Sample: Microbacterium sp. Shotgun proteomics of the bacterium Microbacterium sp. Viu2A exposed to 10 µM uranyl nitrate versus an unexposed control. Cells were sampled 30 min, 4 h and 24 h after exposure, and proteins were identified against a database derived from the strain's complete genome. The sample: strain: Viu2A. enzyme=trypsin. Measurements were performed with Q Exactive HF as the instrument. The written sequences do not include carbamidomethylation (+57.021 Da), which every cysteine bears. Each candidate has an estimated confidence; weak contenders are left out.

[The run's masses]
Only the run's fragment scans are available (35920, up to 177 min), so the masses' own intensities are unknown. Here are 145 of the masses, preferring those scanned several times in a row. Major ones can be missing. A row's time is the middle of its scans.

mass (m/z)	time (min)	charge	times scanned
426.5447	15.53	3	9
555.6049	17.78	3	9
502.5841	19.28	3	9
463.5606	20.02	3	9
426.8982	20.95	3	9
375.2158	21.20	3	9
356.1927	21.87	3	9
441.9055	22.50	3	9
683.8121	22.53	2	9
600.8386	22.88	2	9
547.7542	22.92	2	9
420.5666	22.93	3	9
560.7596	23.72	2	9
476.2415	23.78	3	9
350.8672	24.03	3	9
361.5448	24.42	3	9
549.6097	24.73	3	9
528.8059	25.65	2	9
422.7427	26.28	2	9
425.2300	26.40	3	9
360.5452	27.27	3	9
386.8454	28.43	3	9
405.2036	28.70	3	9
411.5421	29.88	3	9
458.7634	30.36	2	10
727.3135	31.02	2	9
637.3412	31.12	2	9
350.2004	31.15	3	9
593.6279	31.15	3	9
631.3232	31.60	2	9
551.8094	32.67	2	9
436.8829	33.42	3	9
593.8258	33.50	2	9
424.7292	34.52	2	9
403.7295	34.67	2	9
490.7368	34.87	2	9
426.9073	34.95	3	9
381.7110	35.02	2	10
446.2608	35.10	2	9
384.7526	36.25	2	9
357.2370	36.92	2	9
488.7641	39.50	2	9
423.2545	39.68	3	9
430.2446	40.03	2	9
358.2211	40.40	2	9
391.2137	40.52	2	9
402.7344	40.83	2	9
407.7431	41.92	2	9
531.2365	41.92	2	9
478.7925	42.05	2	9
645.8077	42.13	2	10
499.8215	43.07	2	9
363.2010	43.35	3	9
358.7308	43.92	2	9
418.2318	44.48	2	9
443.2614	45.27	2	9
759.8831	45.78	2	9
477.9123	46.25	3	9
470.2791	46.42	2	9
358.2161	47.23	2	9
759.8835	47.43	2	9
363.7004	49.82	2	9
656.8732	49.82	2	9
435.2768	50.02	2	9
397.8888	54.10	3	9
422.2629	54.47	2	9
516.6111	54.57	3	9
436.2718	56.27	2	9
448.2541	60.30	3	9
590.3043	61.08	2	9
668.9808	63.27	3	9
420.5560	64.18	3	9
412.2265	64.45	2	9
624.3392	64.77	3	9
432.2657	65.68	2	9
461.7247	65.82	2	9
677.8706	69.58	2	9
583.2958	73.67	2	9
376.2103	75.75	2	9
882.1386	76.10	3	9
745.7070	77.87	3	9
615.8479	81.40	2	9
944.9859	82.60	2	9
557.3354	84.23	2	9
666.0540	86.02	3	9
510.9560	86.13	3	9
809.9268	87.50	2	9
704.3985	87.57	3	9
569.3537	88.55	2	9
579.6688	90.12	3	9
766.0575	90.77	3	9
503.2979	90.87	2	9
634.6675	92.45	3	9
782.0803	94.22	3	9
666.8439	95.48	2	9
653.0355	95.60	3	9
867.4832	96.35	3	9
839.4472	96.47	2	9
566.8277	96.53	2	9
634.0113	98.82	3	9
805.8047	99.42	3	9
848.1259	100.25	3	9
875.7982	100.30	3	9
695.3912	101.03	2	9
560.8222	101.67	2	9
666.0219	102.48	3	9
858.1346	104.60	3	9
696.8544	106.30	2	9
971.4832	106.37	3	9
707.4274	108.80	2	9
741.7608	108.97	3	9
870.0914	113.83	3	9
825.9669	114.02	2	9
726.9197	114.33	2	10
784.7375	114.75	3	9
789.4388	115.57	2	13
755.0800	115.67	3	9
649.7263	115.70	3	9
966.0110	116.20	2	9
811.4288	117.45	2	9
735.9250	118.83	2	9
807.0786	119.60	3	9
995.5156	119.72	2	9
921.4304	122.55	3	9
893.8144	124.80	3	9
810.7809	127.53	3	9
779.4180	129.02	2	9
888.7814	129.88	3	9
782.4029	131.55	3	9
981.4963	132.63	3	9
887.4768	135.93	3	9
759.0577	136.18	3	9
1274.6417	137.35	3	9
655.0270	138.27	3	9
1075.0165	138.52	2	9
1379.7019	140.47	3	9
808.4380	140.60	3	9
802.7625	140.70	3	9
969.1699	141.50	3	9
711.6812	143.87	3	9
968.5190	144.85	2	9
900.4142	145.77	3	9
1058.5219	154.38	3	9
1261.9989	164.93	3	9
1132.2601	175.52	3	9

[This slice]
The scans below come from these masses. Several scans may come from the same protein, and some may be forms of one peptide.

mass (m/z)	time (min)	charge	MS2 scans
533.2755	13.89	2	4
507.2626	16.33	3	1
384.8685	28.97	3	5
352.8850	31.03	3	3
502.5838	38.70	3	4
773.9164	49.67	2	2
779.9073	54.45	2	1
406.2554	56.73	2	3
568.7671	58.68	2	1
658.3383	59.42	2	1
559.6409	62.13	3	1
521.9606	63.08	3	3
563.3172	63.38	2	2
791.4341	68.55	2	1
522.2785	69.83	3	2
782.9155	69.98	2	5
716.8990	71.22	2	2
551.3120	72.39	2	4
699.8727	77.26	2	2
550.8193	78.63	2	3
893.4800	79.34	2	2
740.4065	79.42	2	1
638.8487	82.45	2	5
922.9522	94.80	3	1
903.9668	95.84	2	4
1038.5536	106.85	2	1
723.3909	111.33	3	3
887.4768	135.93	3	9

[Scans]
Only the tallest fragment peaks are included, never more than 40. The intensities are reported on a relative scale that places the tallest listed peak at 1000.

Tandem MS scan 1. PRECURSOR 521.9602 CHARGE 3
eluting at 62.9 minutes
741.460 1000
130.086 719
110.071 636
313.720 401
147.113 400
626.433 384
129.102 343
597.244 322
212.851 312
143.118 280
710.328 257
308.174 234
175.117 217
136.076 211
Matched peaks: y1 = 147.113, y5 = 626.433, y5++ = 313.720, y6 = 741.460, b3 = 308.174, b5 = 597.244, b6 = 710.328, y1-H2O = 129.102, y1-NH3 = 130.086, a2 = 143.118, Imm-H = 110.071
Candidates, best first: {"VAHECILDLRPLK": "99%"}
Source protein: Glycine dehydrogenase (decarboxylating) (gcvP, A0AAJ5SK22, Microbacterium maritypicum)

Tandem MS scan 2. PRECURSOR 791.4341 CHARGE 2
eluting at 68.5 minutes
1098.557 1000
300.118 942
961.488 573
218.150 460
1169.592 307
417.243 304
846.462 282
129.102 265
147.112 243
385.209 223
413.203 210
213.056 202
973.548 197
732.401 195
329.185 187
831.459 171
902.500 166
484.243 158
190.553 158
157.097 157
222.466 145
Matched peaks: y8 = 732.401, y9 = 831.459, y10 = 902.500, y11 = 973.548
Candidates, best first: {"TPAPELAAVSGGTIAAR": "90%"}
Source protein: Uncharacterized protein (MLI01_03120, A0A4Y4B561, Microbacterium maritypicum)

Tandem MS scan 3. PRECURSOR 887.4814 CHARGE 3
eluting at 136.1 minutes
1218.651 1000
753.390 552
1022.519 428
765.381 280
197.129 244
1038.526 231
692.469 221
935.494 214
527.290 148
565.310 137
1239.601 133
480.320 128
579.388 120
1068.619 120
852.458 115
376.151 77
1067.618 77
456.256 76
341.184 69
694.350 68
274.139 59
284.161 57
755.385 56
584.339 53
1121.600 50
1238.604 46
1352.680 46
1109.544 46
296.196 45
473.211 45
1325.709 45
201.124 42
Matched peaks: y4 = 456.256, y5 = 527.290, y7 = 753.390, y8 = 852.458, y10 = 1038.526, y11 = 1109.544, y12 = 1238.604, b2 = 197.129, b3 = 296.196, b6 = 579.388, b7 = 692.469, b10 = 1067.618, internal-PYD = 376.151, internal-PVVLA = 480.320, b10 M+1 = 1068.619, y12 M+1 = 1239.601
Candidates, best first: {"VPVVLAIPYDVAALEAGEVPEAPSPR isolated at M+1": "90%"}
Source protein: Acetolactate synthase I/II/III large subunit (ilvB, A0A4Y4B804, Microbacterium maritypicum)

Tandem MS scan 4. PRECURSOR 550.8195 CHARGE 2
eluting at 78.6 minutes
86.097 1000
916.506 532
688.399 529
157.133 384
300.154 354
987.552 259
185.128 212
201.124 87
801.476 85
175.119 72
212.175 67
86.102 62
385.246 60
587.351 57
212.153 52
Matched peaks: y1 = 175.119, y5 = 587.351, y6 = 688.399, y7 = 801.476, y8 = 916.506, y9 = 987.552, b2 = 185.128, b3 = 300.154, a2 = 157.133, Imm-L/I = 86.097
Candidates, best first: {"IADITEVLAR": "99%"}
Source protein: UvrABC system protein B (uvrB, A0A4Y4B2Z3, Microbacterium maritypicum)

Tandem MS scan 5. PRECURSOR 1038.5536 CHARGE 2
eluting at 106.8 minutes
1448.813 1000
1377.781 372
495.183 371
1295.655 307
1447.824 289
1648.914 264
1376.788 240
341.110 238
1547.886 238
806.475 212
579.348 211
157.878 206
Matched peaks: y5 = 579.348, y7 = 806.475, y13 = 1376.788, y14 = 1447.824, b4-NH3 = 341.110, y13 M+1 = 1377.781
Candidates, best first: {"QGDGATVASGDLVVVQYLGVK": "60%"}
Source protein: Peptidyl-prolyl cis-trans isomerase (F6W70_06600, A0AAD3X4C4, Microbacterium maritypicum), if the peptide is right

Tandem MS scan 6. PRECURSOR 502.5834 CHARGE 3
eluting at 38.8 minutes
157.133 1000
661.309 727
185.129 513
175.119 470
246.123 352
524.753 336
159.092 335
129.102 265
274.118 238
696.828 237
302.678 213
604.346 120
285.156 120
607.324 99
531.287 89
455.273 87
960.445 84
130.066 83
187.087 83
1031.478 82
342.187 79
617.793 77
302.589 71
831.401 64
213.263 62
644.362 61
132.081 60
Matched peaks: y1 = 175.119, y5 = 604.346, y5++ = 302.678, y9++ = 524.753, y10++ = 617.793, y11++ = 661.309, y12++ = 696.828, b2 = 185.129, y7-NH3 = 831.401, y9-NH3 = 1031.478, a2 = 157.133, internal-SW-CO = 246.123, internal-SW = 274.118, Imm-W = 159.092
Candidates, best first: {"LASWAEEDTATRR": "99%"}
Source protein: Acetolactate synthase I/II/III large subunit (ilvB, A0A4Y4B804, Microbacterium maritypicum)

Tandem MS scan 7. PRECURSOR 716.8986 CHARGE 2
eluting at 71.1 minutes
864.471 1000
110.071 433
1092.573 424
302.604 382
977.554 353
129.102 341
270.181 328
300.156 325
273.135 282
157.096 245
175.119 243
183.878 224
Matched peaks: y1 = 175.119, y8 = 864.471, y9 = 977.554, y10 = 1092.573, b2 = 157.096, b3 = 270.181, a2 = 129.102, internal-LAD = 300.156
Candidates, best first: {"GVLADIQSGAFAKR": "90%"}
Source protein: Ketol-acid reductoisomerase (ilvC, A0ACD4B1R5, Microbacterium maritypicum)

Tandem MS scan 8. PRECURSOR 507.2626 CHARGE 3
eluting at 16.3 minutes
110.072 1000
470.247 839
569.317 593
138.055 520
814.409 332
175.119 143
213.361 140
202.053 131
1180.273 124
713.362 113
Matched peaks: y1 = 175.119, y4 = 470.247, y5 = 569.317, b7 = 713.362, b8 = 814.409, Imm-H = 110.072
Candidates, best first: {"AARDELGTHVSHAR": "90%"}
Source protein: Phosphatidate cytidylyltransferase (F6W70_07740, A0AAD3X7T6, Microbacterium maritypicum)

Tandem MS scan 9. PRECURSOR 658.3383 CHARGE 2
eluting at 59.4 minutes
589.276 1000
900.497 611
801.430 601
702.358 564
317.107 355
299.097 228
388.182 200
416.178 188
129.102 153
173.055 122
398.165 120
Matched peaks: y6 = 589.276, y7 = 702.358, y8 = 801.430, y9 = 900.497, b2 = 173.055, b4 = 317.107, b5 = 416.178, y1-H2O = 129.102, b4-H2O = 299.097, b5-H2O = 398.165, a5 = 388.182
Candidates, best first: {"DGSGVVVLPCGAGK": "90%"}
Source protein: DNA 3'-5' helicase (F6W70_04030, A0AAD3X3K6, Microbacterium maritypicum)

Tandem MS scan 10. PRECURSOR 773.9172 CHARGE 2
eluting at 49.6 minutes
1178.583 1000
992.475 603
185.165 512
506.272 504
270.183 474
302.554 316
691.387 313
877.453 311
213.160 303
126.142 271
Matched peaks: y4 = 506.272, y6 = 691.387, y8 = 877.453, y9 = 992.475, y11 = 1178.583, b2 = 213.160, b3 = 270.183, a2 = 185.165
Candidates, best first: {"LVGVSVDADGKPAYR": "99%"}
Source protein: Glycine dehydrogenase (decarboxylating) (gcvP, A0AAJ5SK22, Microbacterium maritypicum)

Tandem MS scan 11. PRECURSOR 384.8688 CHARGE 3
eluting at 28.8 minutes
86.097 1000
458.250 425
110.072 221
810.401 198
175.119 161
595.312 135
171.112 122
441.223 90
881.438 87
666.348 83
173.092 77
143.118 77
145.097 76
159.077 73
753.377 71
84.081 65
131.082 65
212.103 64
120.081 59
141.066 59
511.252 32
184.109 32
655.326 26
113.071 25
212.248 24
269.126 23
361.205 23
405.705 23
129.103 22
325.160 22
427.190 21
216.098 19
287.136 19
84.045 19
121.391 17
Matched peaks: y1 = 175.119, y3 = 458.250, y4 = 595.312, y5 = 666.348, y6 = 753.377, y7 = 810.401, y7++ = 405.705, y8 = 881.438, y8++ = 441.223, b2 = 171.112, y5-NH3++ = 325.160, y10-H2O++ = 511.252, a2 = 143.118, internal-GT-CO = 131.082, internal-GT-H2O = 141.066, internal-TA-CO = 145.097, internal-GT = 159.077, internal-TA = 173.092, internal-AGS = 216.098, internal-GTAG = 287.136, Imm-L/I = 86.097, Imm-H = 110.072
Candidates, best first: {"IGTAGSAHPWR": "99%"}
Source protein: Acetolactate synthase I/II/III large subunit (ilvB, A0A4Y4B804, Microbacterium maritypicum)

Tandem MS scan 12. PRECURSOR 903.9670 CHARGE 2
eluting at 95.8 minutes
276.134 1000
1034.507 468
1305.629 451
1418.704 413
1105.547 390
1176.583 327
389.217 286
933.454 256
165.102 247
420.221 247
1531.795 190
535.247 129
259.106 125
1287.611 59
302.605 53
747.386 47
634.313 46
Matched peaks: y4 = 420.221, y5 = 535.247, y6 = 634.313, y9 = 933.454, y10 = 1034.507, y11 = 1105.547, y12 = 1176.583, y13 = 1305.629, y14 = 1418.704, y15 = 1531.795, b2 = 276.134, b3 = 389.217, y13-H2O = 1287.611, b2-NH3 = 259.106
Candidates, best first: {"FQIIEAATGEIVDSSAR": "99%"}
Source protein: Peptidyl-prolyl cis-trans isomerase (F6W70_06600, A0AAD3X4C4, Microbacterium maritypicum)

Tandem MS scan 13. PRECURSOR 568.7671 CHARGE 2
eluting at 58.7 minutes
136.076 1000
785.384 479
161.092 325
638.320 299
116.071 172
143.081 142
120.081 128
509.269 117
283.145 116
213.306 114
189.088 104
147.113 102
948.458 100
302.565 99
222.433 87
Matched peaks: y1 = 147.113, y5 = 509.269, y6 = 638.320, y7 = 785.384, y8 = 948.458, b2 = 189.088, a2 = 161.092, Imm-F = 120.081, Imm-Y = 136.076
Candidates, best first: {"STYFEGTGFK": "99%"}
Source protein: 1-acyl-sn-glycerol-3-phosphate acyltransferase (NMQ05_10675, A0ACD4B290, Microbacterium maritypicum)

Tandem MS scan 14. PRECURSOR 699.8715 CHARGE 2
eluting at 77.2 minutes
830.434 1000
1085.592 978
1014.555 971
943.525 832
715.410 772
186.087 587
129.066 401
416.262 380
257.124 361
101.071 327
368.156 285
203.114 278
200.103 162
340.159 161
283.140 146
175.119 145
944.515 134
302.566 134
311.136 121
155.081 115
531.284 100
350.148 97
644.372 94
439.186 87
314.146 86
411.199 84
Matched peaks: y1 = 175.119, y3 = 416.262, y4 = 531.284, y5 = 644.372, y6 = 715.410, y7 = 830.434, y8 = 943.525, y9 = 1014.555, y10 = 1085.592, b2 = 129.066, b3 = 186.087, b4 = 314.146, b5-NH3 = 368.156, a2 = 101.071, internal-QA = 200.103, internal-AGQ = 257.124
Candidates, best first: {"GAGQAALDALDLQR": "99%"}
Source protein: 1-acyl-sn-glycerol-3-phosphate acyltransferase (NMQ05_10675, A0ACD4B290, Microbacterium maritypicum)

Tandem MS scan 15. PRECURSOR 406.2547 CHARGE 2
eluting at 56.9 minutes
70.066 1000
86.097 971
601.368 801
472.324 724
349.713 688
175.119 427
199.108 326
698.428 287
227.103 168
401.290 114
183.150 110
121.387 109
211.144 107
Matched peaks: y1 = 175.119, y3 = 401.290, y4 = 472.324, y5 = 601.368, y6 = 698.428, y6++ = 349.713, b2 = 211.144, a2 = 183.150, internal-PE-CO = 199.108, internal-PE = 227.103, Imm-P = 70.066, Imm-L/I = 86.097
Candidates, best first: {"LPEALLR": "99%"}
Source protein: a variant or close relative of Glycine dehydrogenase (decarboxylating) (gcvP, A0AAJ5SK22, Microbacterium maritypicum)

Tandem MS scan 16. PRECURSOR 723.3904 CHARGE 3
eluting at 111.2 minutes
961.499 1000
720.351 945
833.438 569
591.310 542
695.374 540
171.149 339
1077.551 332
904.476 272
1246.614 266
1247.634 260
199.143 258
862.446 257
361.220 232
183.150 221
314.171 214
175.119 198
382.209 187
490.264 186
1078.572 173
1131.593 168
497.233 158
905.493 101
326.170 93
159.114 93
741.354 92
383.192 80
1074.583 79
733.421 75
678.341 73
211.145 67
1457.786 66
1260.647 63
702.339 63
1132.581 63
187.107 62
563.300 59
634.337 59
Matched peaks: -
Candidates, best first: not identified

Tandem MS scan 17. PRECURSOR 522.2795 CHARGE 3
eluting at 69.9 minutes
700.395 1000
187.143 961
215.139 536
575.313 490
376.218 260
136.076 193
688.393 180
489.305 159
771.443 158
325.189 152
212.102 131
Matched peaks: y4 = 376.218, y5 = 489.305, y7 = 700.395, y8 = 771.443, b2 = 215.139, a2 = 187.143, internal-PN = 212.102, internal-PNL = 325.189, Imm-Y = 136.076
Candidates, best first: {"TIYSESIAPNLTAGK": "90%"}
Source protein: Ketol-acid reductoisomerase (ilvC, A0ACD4B1R5, Microbacterium maritypicum)

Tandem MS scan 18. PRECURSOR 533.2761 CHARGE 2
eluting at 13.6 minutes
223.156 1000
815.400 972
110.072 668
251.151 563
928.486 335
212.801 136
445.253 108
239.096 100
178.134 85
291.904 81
Matched peaks: y4 = 445.253, y8 = 815.400, y9 = 928.486, b2 = 251.151, a2 = 223.156, Imm-H = 110.072
Candidates, best first: {"HIGPTDAAQR": "90%"}
Source protein: Glycine dehydrogenase (decarboxylating) (gcvP, A0AAJ5SK22, Microbacterium maritypicum)

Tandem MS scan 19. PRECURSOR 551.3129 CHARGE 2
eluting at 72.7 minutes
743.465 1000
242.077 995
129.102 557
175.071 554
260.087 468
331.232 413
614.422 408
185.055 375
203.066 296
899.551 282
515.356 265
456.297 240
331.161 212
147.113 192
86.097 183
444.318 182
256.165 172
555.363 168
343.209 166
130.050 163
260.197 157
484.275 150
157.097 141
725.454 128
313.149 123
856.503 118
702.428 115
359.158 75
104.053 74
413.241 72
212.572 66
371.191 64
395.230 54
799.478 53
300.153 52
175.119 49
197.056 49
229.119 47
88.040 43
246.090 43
Matched peaks: y1 = 147.113, y2 = 260.197, y3 = 331.232, y4 = 444.318, y5 = 515.356, y6 = 614.422, y7 = 743.465, y9 = 899.551, b2 = 203.066, b3 = 260.087, b4 = 359.158, y1-H2O = 129.102, y7-H2O = 725.454, b2-H2O = 185.055, b3-H2O = 242.077, a1 = 88.040, a2 = 175.071, a4 = 331.161, internal-GV = 157.097, internal-VE = 229.119, internal-AIA = 256.165, internal-EVA = 300.153, internal-EVAI = 413.241, Imm-L/I = 86.097
Candidates, best first: {"DSGVEVAIALK": "99%"}
Source protein: Ketol-acid reductoisomerase (ilvC, A0ACD4B1R5, Microbacterium maritypicum)

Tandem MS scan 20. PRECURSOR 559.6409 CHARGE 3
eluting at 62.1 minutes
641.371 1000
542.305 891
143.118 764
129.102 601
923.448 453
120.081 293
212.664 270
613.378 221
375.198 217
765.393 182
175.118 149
Matched peaks: y1 = 175.118, y3 = 375.198, y6 = 765.393, y8 = 923.448, b6 = 542.305, b7 = 641.371, a7 = 613.378
Candidates, best first: {"RATAAAVLSANYIAER": "90%"}
Source protein: Glycine dehydrogenase (decarboxylating) (gcvP, A0AAJ5SK22, Microbacterium maritypicum)

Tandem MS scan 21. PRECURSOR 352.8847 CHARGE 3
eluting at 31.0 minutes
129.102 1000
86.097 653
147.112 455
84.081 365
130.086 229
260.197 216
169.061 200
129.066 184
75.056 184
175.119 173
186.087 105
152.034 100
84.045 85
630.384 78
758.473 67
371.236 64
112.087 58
Matched peaks: y1 = 147.112, y2 = 260.197, y5 = 630.384, y6 = 758.473, b2 = 186.087, y1-H2O = 129.102, y1-NH3 = 130.086, b2-NH3 = 169.061, Imm-E-H2O = 84.045, Imm-K-NH3 = 84.081, Imm-L/I = 86.097
Candidates, best first: {"GQIKQELLK": "99%"}
Source protein: DNA 3'-5' helicase (F6W70_04030, A0AAD3X3K6, Microbacterium maritypicum)

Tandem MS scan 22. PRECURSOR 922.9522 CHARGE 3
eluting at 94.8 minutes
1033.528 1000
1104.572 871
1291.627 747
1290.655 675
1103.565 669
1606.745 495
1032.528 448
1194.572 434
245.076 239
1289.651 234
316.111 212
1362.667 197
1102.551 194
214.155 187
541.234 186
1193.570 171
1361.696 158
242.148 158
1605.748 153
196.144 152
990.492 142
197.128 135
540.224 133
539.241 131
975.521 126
Matched peaks: -
Candidates, best first: unidentified

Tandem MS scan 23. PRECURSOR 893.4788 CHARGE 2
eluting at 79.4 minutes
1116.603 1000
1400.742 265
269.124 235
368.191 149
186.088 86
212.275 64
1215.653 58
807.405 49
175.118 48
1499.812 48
Matched peaks: y1 = 175.118, y7 = 807.405, y10 = 1116.603, y11 = 1215.653, y13 = 1400.742, y14 = 1499.812, b2 = 186.088, b3-H2O = 269.124, b4-H2O = 368.191
Candidates, best first: {"NATVGQVPLVYTGPVDR": "90%"}
Source protein: UDP-galactopyranose mutase (glf, A0AAD3ZZF5, Microbacterium maritypicum)

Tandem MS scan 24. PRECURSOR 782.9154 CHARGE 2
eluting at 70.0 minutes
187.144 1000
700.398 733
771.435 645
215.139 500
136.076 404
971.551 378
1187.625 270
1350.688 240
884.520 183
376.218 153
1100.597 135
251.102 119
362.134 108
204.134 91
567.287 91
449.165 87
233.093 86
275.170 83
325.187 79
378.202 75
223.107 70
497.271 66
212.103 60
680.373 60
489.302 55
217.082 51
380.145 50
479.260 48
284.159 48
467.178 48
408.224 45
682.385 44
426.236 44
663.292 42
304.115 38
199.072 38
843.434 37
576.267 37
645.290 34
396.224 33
The same neutral mass as scan 17, in a different charge state and at about the same time. Recurring here: that scan's b2, y4, y5, y7 and y8.
Matched peaks: y2 = 204.134, y3 = 275.170, y4 = 376.218, y5 = 489.302, y7 = 700.398, y8 = 771.435, y9 = 884.520, y10 = 971.551, y11 = 1100.597, y12 = 1187.625, y13 = 1350.688, b2 = 215.139, b3 = 378.202, y7-H2O = 682.385, b5-H2O = 576.267, b6-H2O = 663.292, a2 = 187.144, internal-SE-H2O = 199.072, internal-PN = 212.103, internal-SE = 217.082, internal-YS-CO = 223.107, internal-YS-H2O = 233.093, internal-YS = 251.102, internal-SES = 304.115, internal-PNL = 325.187, internal-YSE-H2O = 362.134, internal-YSE = 380.145, internal-IAPN = 396.224, internal-PNLT = 426.236, internal-YSES = 467.178, internal-PNLTA = 497.271, Imm-Y = 136.076
Candidates, best first: {"TIYSESIAPNLTAGK": "99%"}
Source protein: Ketol-acid reductoisomerase (ilvC, A0ACD4B1R5, Microbacterium maritypicum)

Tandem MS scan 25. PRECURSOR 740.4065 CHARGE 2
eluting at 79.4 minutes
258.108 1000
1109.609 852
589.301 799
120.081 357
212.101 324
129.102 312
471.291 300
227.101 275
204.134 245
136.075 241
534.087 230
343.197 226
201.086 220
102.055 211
Matched peaks: y2 = 204.134, y5 = 471.291, y11 = 1109.609, b2 = 201.086, b3 = 258.108, y1-H2O = 129.102, a1 = 102.055, internal-PE = 227.101
Candidates, best first: {"EAGLPEIEVAPVAGK": "90%"}
Source protein: O-methyltransferase (F6W70_05080, A0A4Y4B5N3, Microbacterium maritypicum)

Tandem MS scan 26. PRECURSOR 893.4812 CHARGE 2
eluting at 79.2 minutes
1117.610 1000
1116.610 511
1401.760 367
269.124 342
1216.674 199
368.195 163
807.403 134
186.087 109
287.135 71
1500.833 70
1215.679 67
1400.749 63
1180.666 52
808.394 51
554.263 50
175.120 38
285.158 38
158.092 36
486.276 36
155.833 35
The same precursor as scan 23 and at about the same time. The peaks in common include that scan's b2, y1, y7, y10, y11 and y13.
Matched peaks: y1 = 175.120, y4 = 486.276, y7 = 807.403, y10 = 1116.610, y11 = 1215.679, y13 = 1400.749, b2 = 186.087, b3 = 287.135, b3-H2O = 269.124, b4-H2O = 368.195, b6-NH3 = 554.263, a2 = 158.092, internal-VGQ = 285.158
Candidates, best first: {"NATVGQVPLVYTGPVDR": "99%"}
Source protein: UDP-galactopyranose mutase (glf, A0AAD3ZZF5, Microbacterium maritypicum)

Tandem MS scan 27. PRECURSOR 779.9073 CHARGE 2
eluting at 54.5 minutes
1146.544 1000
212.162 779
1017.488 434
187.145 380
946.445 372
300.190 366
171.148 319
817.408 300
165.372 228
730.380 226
Matched peaks: y7 = 730.380, y8 = 817.408, y9 = 946.445, y10 = 1017.488, y11 = 1146.544, b3 = 300.190, a2 = 171.148
Candidates, best first: {"VVTIEAESDNAAIAR": "90%"}
Source protein: O-methyltransferase (F6W70_05080, A0A4Y4B5N3, Microbacterium maritypicum)

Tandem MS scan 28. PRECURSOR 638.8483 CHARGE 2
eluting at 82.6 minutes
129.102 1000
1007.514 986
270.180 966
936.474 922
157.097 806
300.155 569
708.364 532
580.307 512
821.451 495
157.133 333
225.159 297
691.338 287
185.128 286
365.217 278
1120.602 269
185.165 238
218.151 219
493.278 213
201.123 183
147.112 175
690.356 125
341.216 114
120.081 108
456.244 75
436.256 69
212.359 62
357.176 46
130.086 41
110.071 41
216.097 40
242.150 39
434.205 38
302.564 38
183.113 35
Against scan 7, this peptide measures about 156.10 Da lighter. The peaks in common include that scan's b2 and b3. Shifted by that mass: that scan's y8 to 708.364 (y7 here), y9 to 821.451 (y8 here), y10 to 936.474 (y9 here).
Matched peaks: y1 = 147.112, y2 = 218.151, y3 = 365.217, y4 = 436.256, y5 = 493.278, y6 = 580.307, y7 = 708.364, y8 = 821.451, y9 = 936.474, y10 = 1007.514, y11 = 1120.602, b2 = 157.097, b3 = 270.180, b4 = 341.216, b5 = 456.244, y1-NH3 = 130.086, y2-NH3 = 201.123, y7-H2O = 690.356, y7-NH3 = 691.338, a2 = 129.102, internal-LA-CO = 157.133, internal-LA = 185.128, internal-QS = 216.097, internal-IQ = 242.150, internal-LAD = 300.155, internal-DIQ = 357.176, Imm-F = 120.081
Candidates, best first: {"GVLADIQSGAFAK": "99%"}
Source protein: Ketol-acid reductoisomerase (ilvC, A0ACD4B1R5, Microbacterium maritypicum)

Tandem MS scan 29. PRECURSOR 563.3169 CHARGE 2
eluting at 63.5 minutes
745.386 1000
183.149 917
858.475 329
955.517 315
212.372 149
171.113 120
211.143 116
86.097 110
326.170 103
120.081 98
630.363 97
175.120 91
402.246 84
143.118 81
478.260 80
Matched peaks: y1 = 175.120, y3 = 402.246, y5 = 630.363, y6 = 745.386, y7 = 858.475, y8 = 955.517, y8++ = 478.260, b2 = 171.113, a2 = 143.118, internal-PI-CO = 183.149, internal-PI = 211.143, internal-PID = 326.170, Imm-L/I = 86.097
Candidates, best first: {"VAPIDLDQVR": "99%"}
Source protein: GntR family transcriptional regulator (F6W70_13005, A0AAD3X131, Microbacterium maritypicum)

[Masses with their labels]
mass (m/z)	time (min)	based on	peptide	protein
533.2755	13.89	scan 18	HIGPTDAAQR	gcvP
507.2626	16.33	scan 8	AARDELGTHVSHAR	Phosphatidate cytidylyltransferase (A0AAD3X7T6)
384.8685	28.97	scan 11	IGTAGSAHPWR	ilvB
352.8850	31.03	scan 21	GQIKQELLK	DNA 3'-5' helicase (A0AAD3X3K6)
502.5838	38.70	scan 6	LASWAEEDTATRR	ilvB
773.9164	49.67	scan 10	LVGVSVDADGKPAYR	gcvP
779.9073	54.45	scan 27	VVTIEAESDNAAIAR	O-methyltransferase (A0A4Y4B5N3)
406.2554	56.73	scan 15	LPEALLR	a variant or close relative of gcvP
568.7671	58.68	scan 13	STYFEGTGFK	1-acyl-sn-glycerol-3-phosphate acyltransferase (A0ACD4B290)
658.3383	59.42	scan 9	DGSGVVVLPCGAGK	DNA 3'-5' helicase (A0AAD3X3K6)
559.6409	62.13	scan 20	RATAAAVLSANYIAER	gcvP
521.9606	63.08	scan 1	VAHECILDLRPLK	gcvP
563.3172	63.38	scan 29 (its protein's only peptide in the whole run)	VAPIDLDQVR	GntR family transcriptional regulator (A0AAD3X131) (rests on one peptide)
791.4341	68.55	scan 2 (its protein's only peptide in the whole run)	TPAPELAAVSGGTIAAR	Uncharacterized protein (A0A4Y4B561) (rests on one peptide)
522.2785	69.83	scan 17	TIYSESIAPNLTAGK	ilvC
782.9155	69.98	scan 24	TIYSESIAPNLTAGK	ilvC
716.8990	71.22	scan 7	GVLADIQSGAFAKR	ilvC
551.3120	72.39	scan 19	DSGVEVAIALK	ilvC
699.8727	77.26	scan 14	GAGQAALDALDLQR	1-acyl-sn-glycerol-3-phosphate acyltransferase (A0ACD4B290)
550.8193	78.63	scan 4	IADITEVLAR	uvrB
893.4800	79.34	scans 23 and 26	NATVGQVPLVYTGPVDR	glf
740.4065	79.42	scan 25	EAGLPEIEVAPVAGK	O-methyltransferase (A0A4Y4B5N3)
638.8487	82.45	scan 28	GVLADIQSGAFAK	ilvC
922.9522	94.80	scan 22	unassigned	-
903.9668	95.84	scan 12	FQIIEAATGEIVDSSAR	Peptidyl-prolyl cis-trans isomerase (A0AAD3X4C4)
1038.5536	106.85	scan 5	QGDGATVASGDLVVVQYLGVK (uncertain)	Peptidyl-prolyl cis-trans isomerase (A0AAD3X4C4), if the peptide is right
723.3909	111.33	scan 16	unassigned	-
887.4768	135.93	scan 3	VPVVLAIPYDVAALEAGEVPEAPSPR isolated at M+1	ilvB

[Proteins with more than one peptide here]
- Scans 1, 10, 15, 18 and 20: 5 peptides of Glycine dehydrogenase (decarboxylating) (gcvP, A0AAJ5SK22, Microbacterium maritypicum) or of its close relatives.
- Scans 3, 6 and 11: 3 peptides of Acetolactate synthase I/II/III large subunit (ilvB, A0A4Y4B804, Microbacterium maritypicum). These scans cover residues 147-172, 324-334 and 512-524 of its 549 residues.
- Scans 7, 17, 19, 24 and 28: 4 peptides of Ketol-acid reductoisomerase (ilvC, A0ACD4B1R5, Microbacterium maritypicum). These scans cover residues 39-49, 89-103 and 278-291 of its 342 residues.
- Scans 9 and 21: 2 peptides of DNA 3'-5' helicase (F6W70_04030, A0AAD3X3K6, Microbacterium maritypicum). These scans cover residues 146-154 and 196-209 of its 546 residues.
- Scans 13 and 14: 2 peptides of 1-acyl-sn-glycerol-3-phosphate acyltransferase (NMQ05_10675, A0ACD4B290, Microbacterium maritypicum). These scans cover residues 92-101 and 120-133 of its 265 residues.
- Scans 25 and 27: 2 peptides of O-methyltransferase (F6W70_05080, A0A4Y4B5N3, Microbacterium maritypicum). These scans cover residues 35-49 and 87-101 of its 219 residues.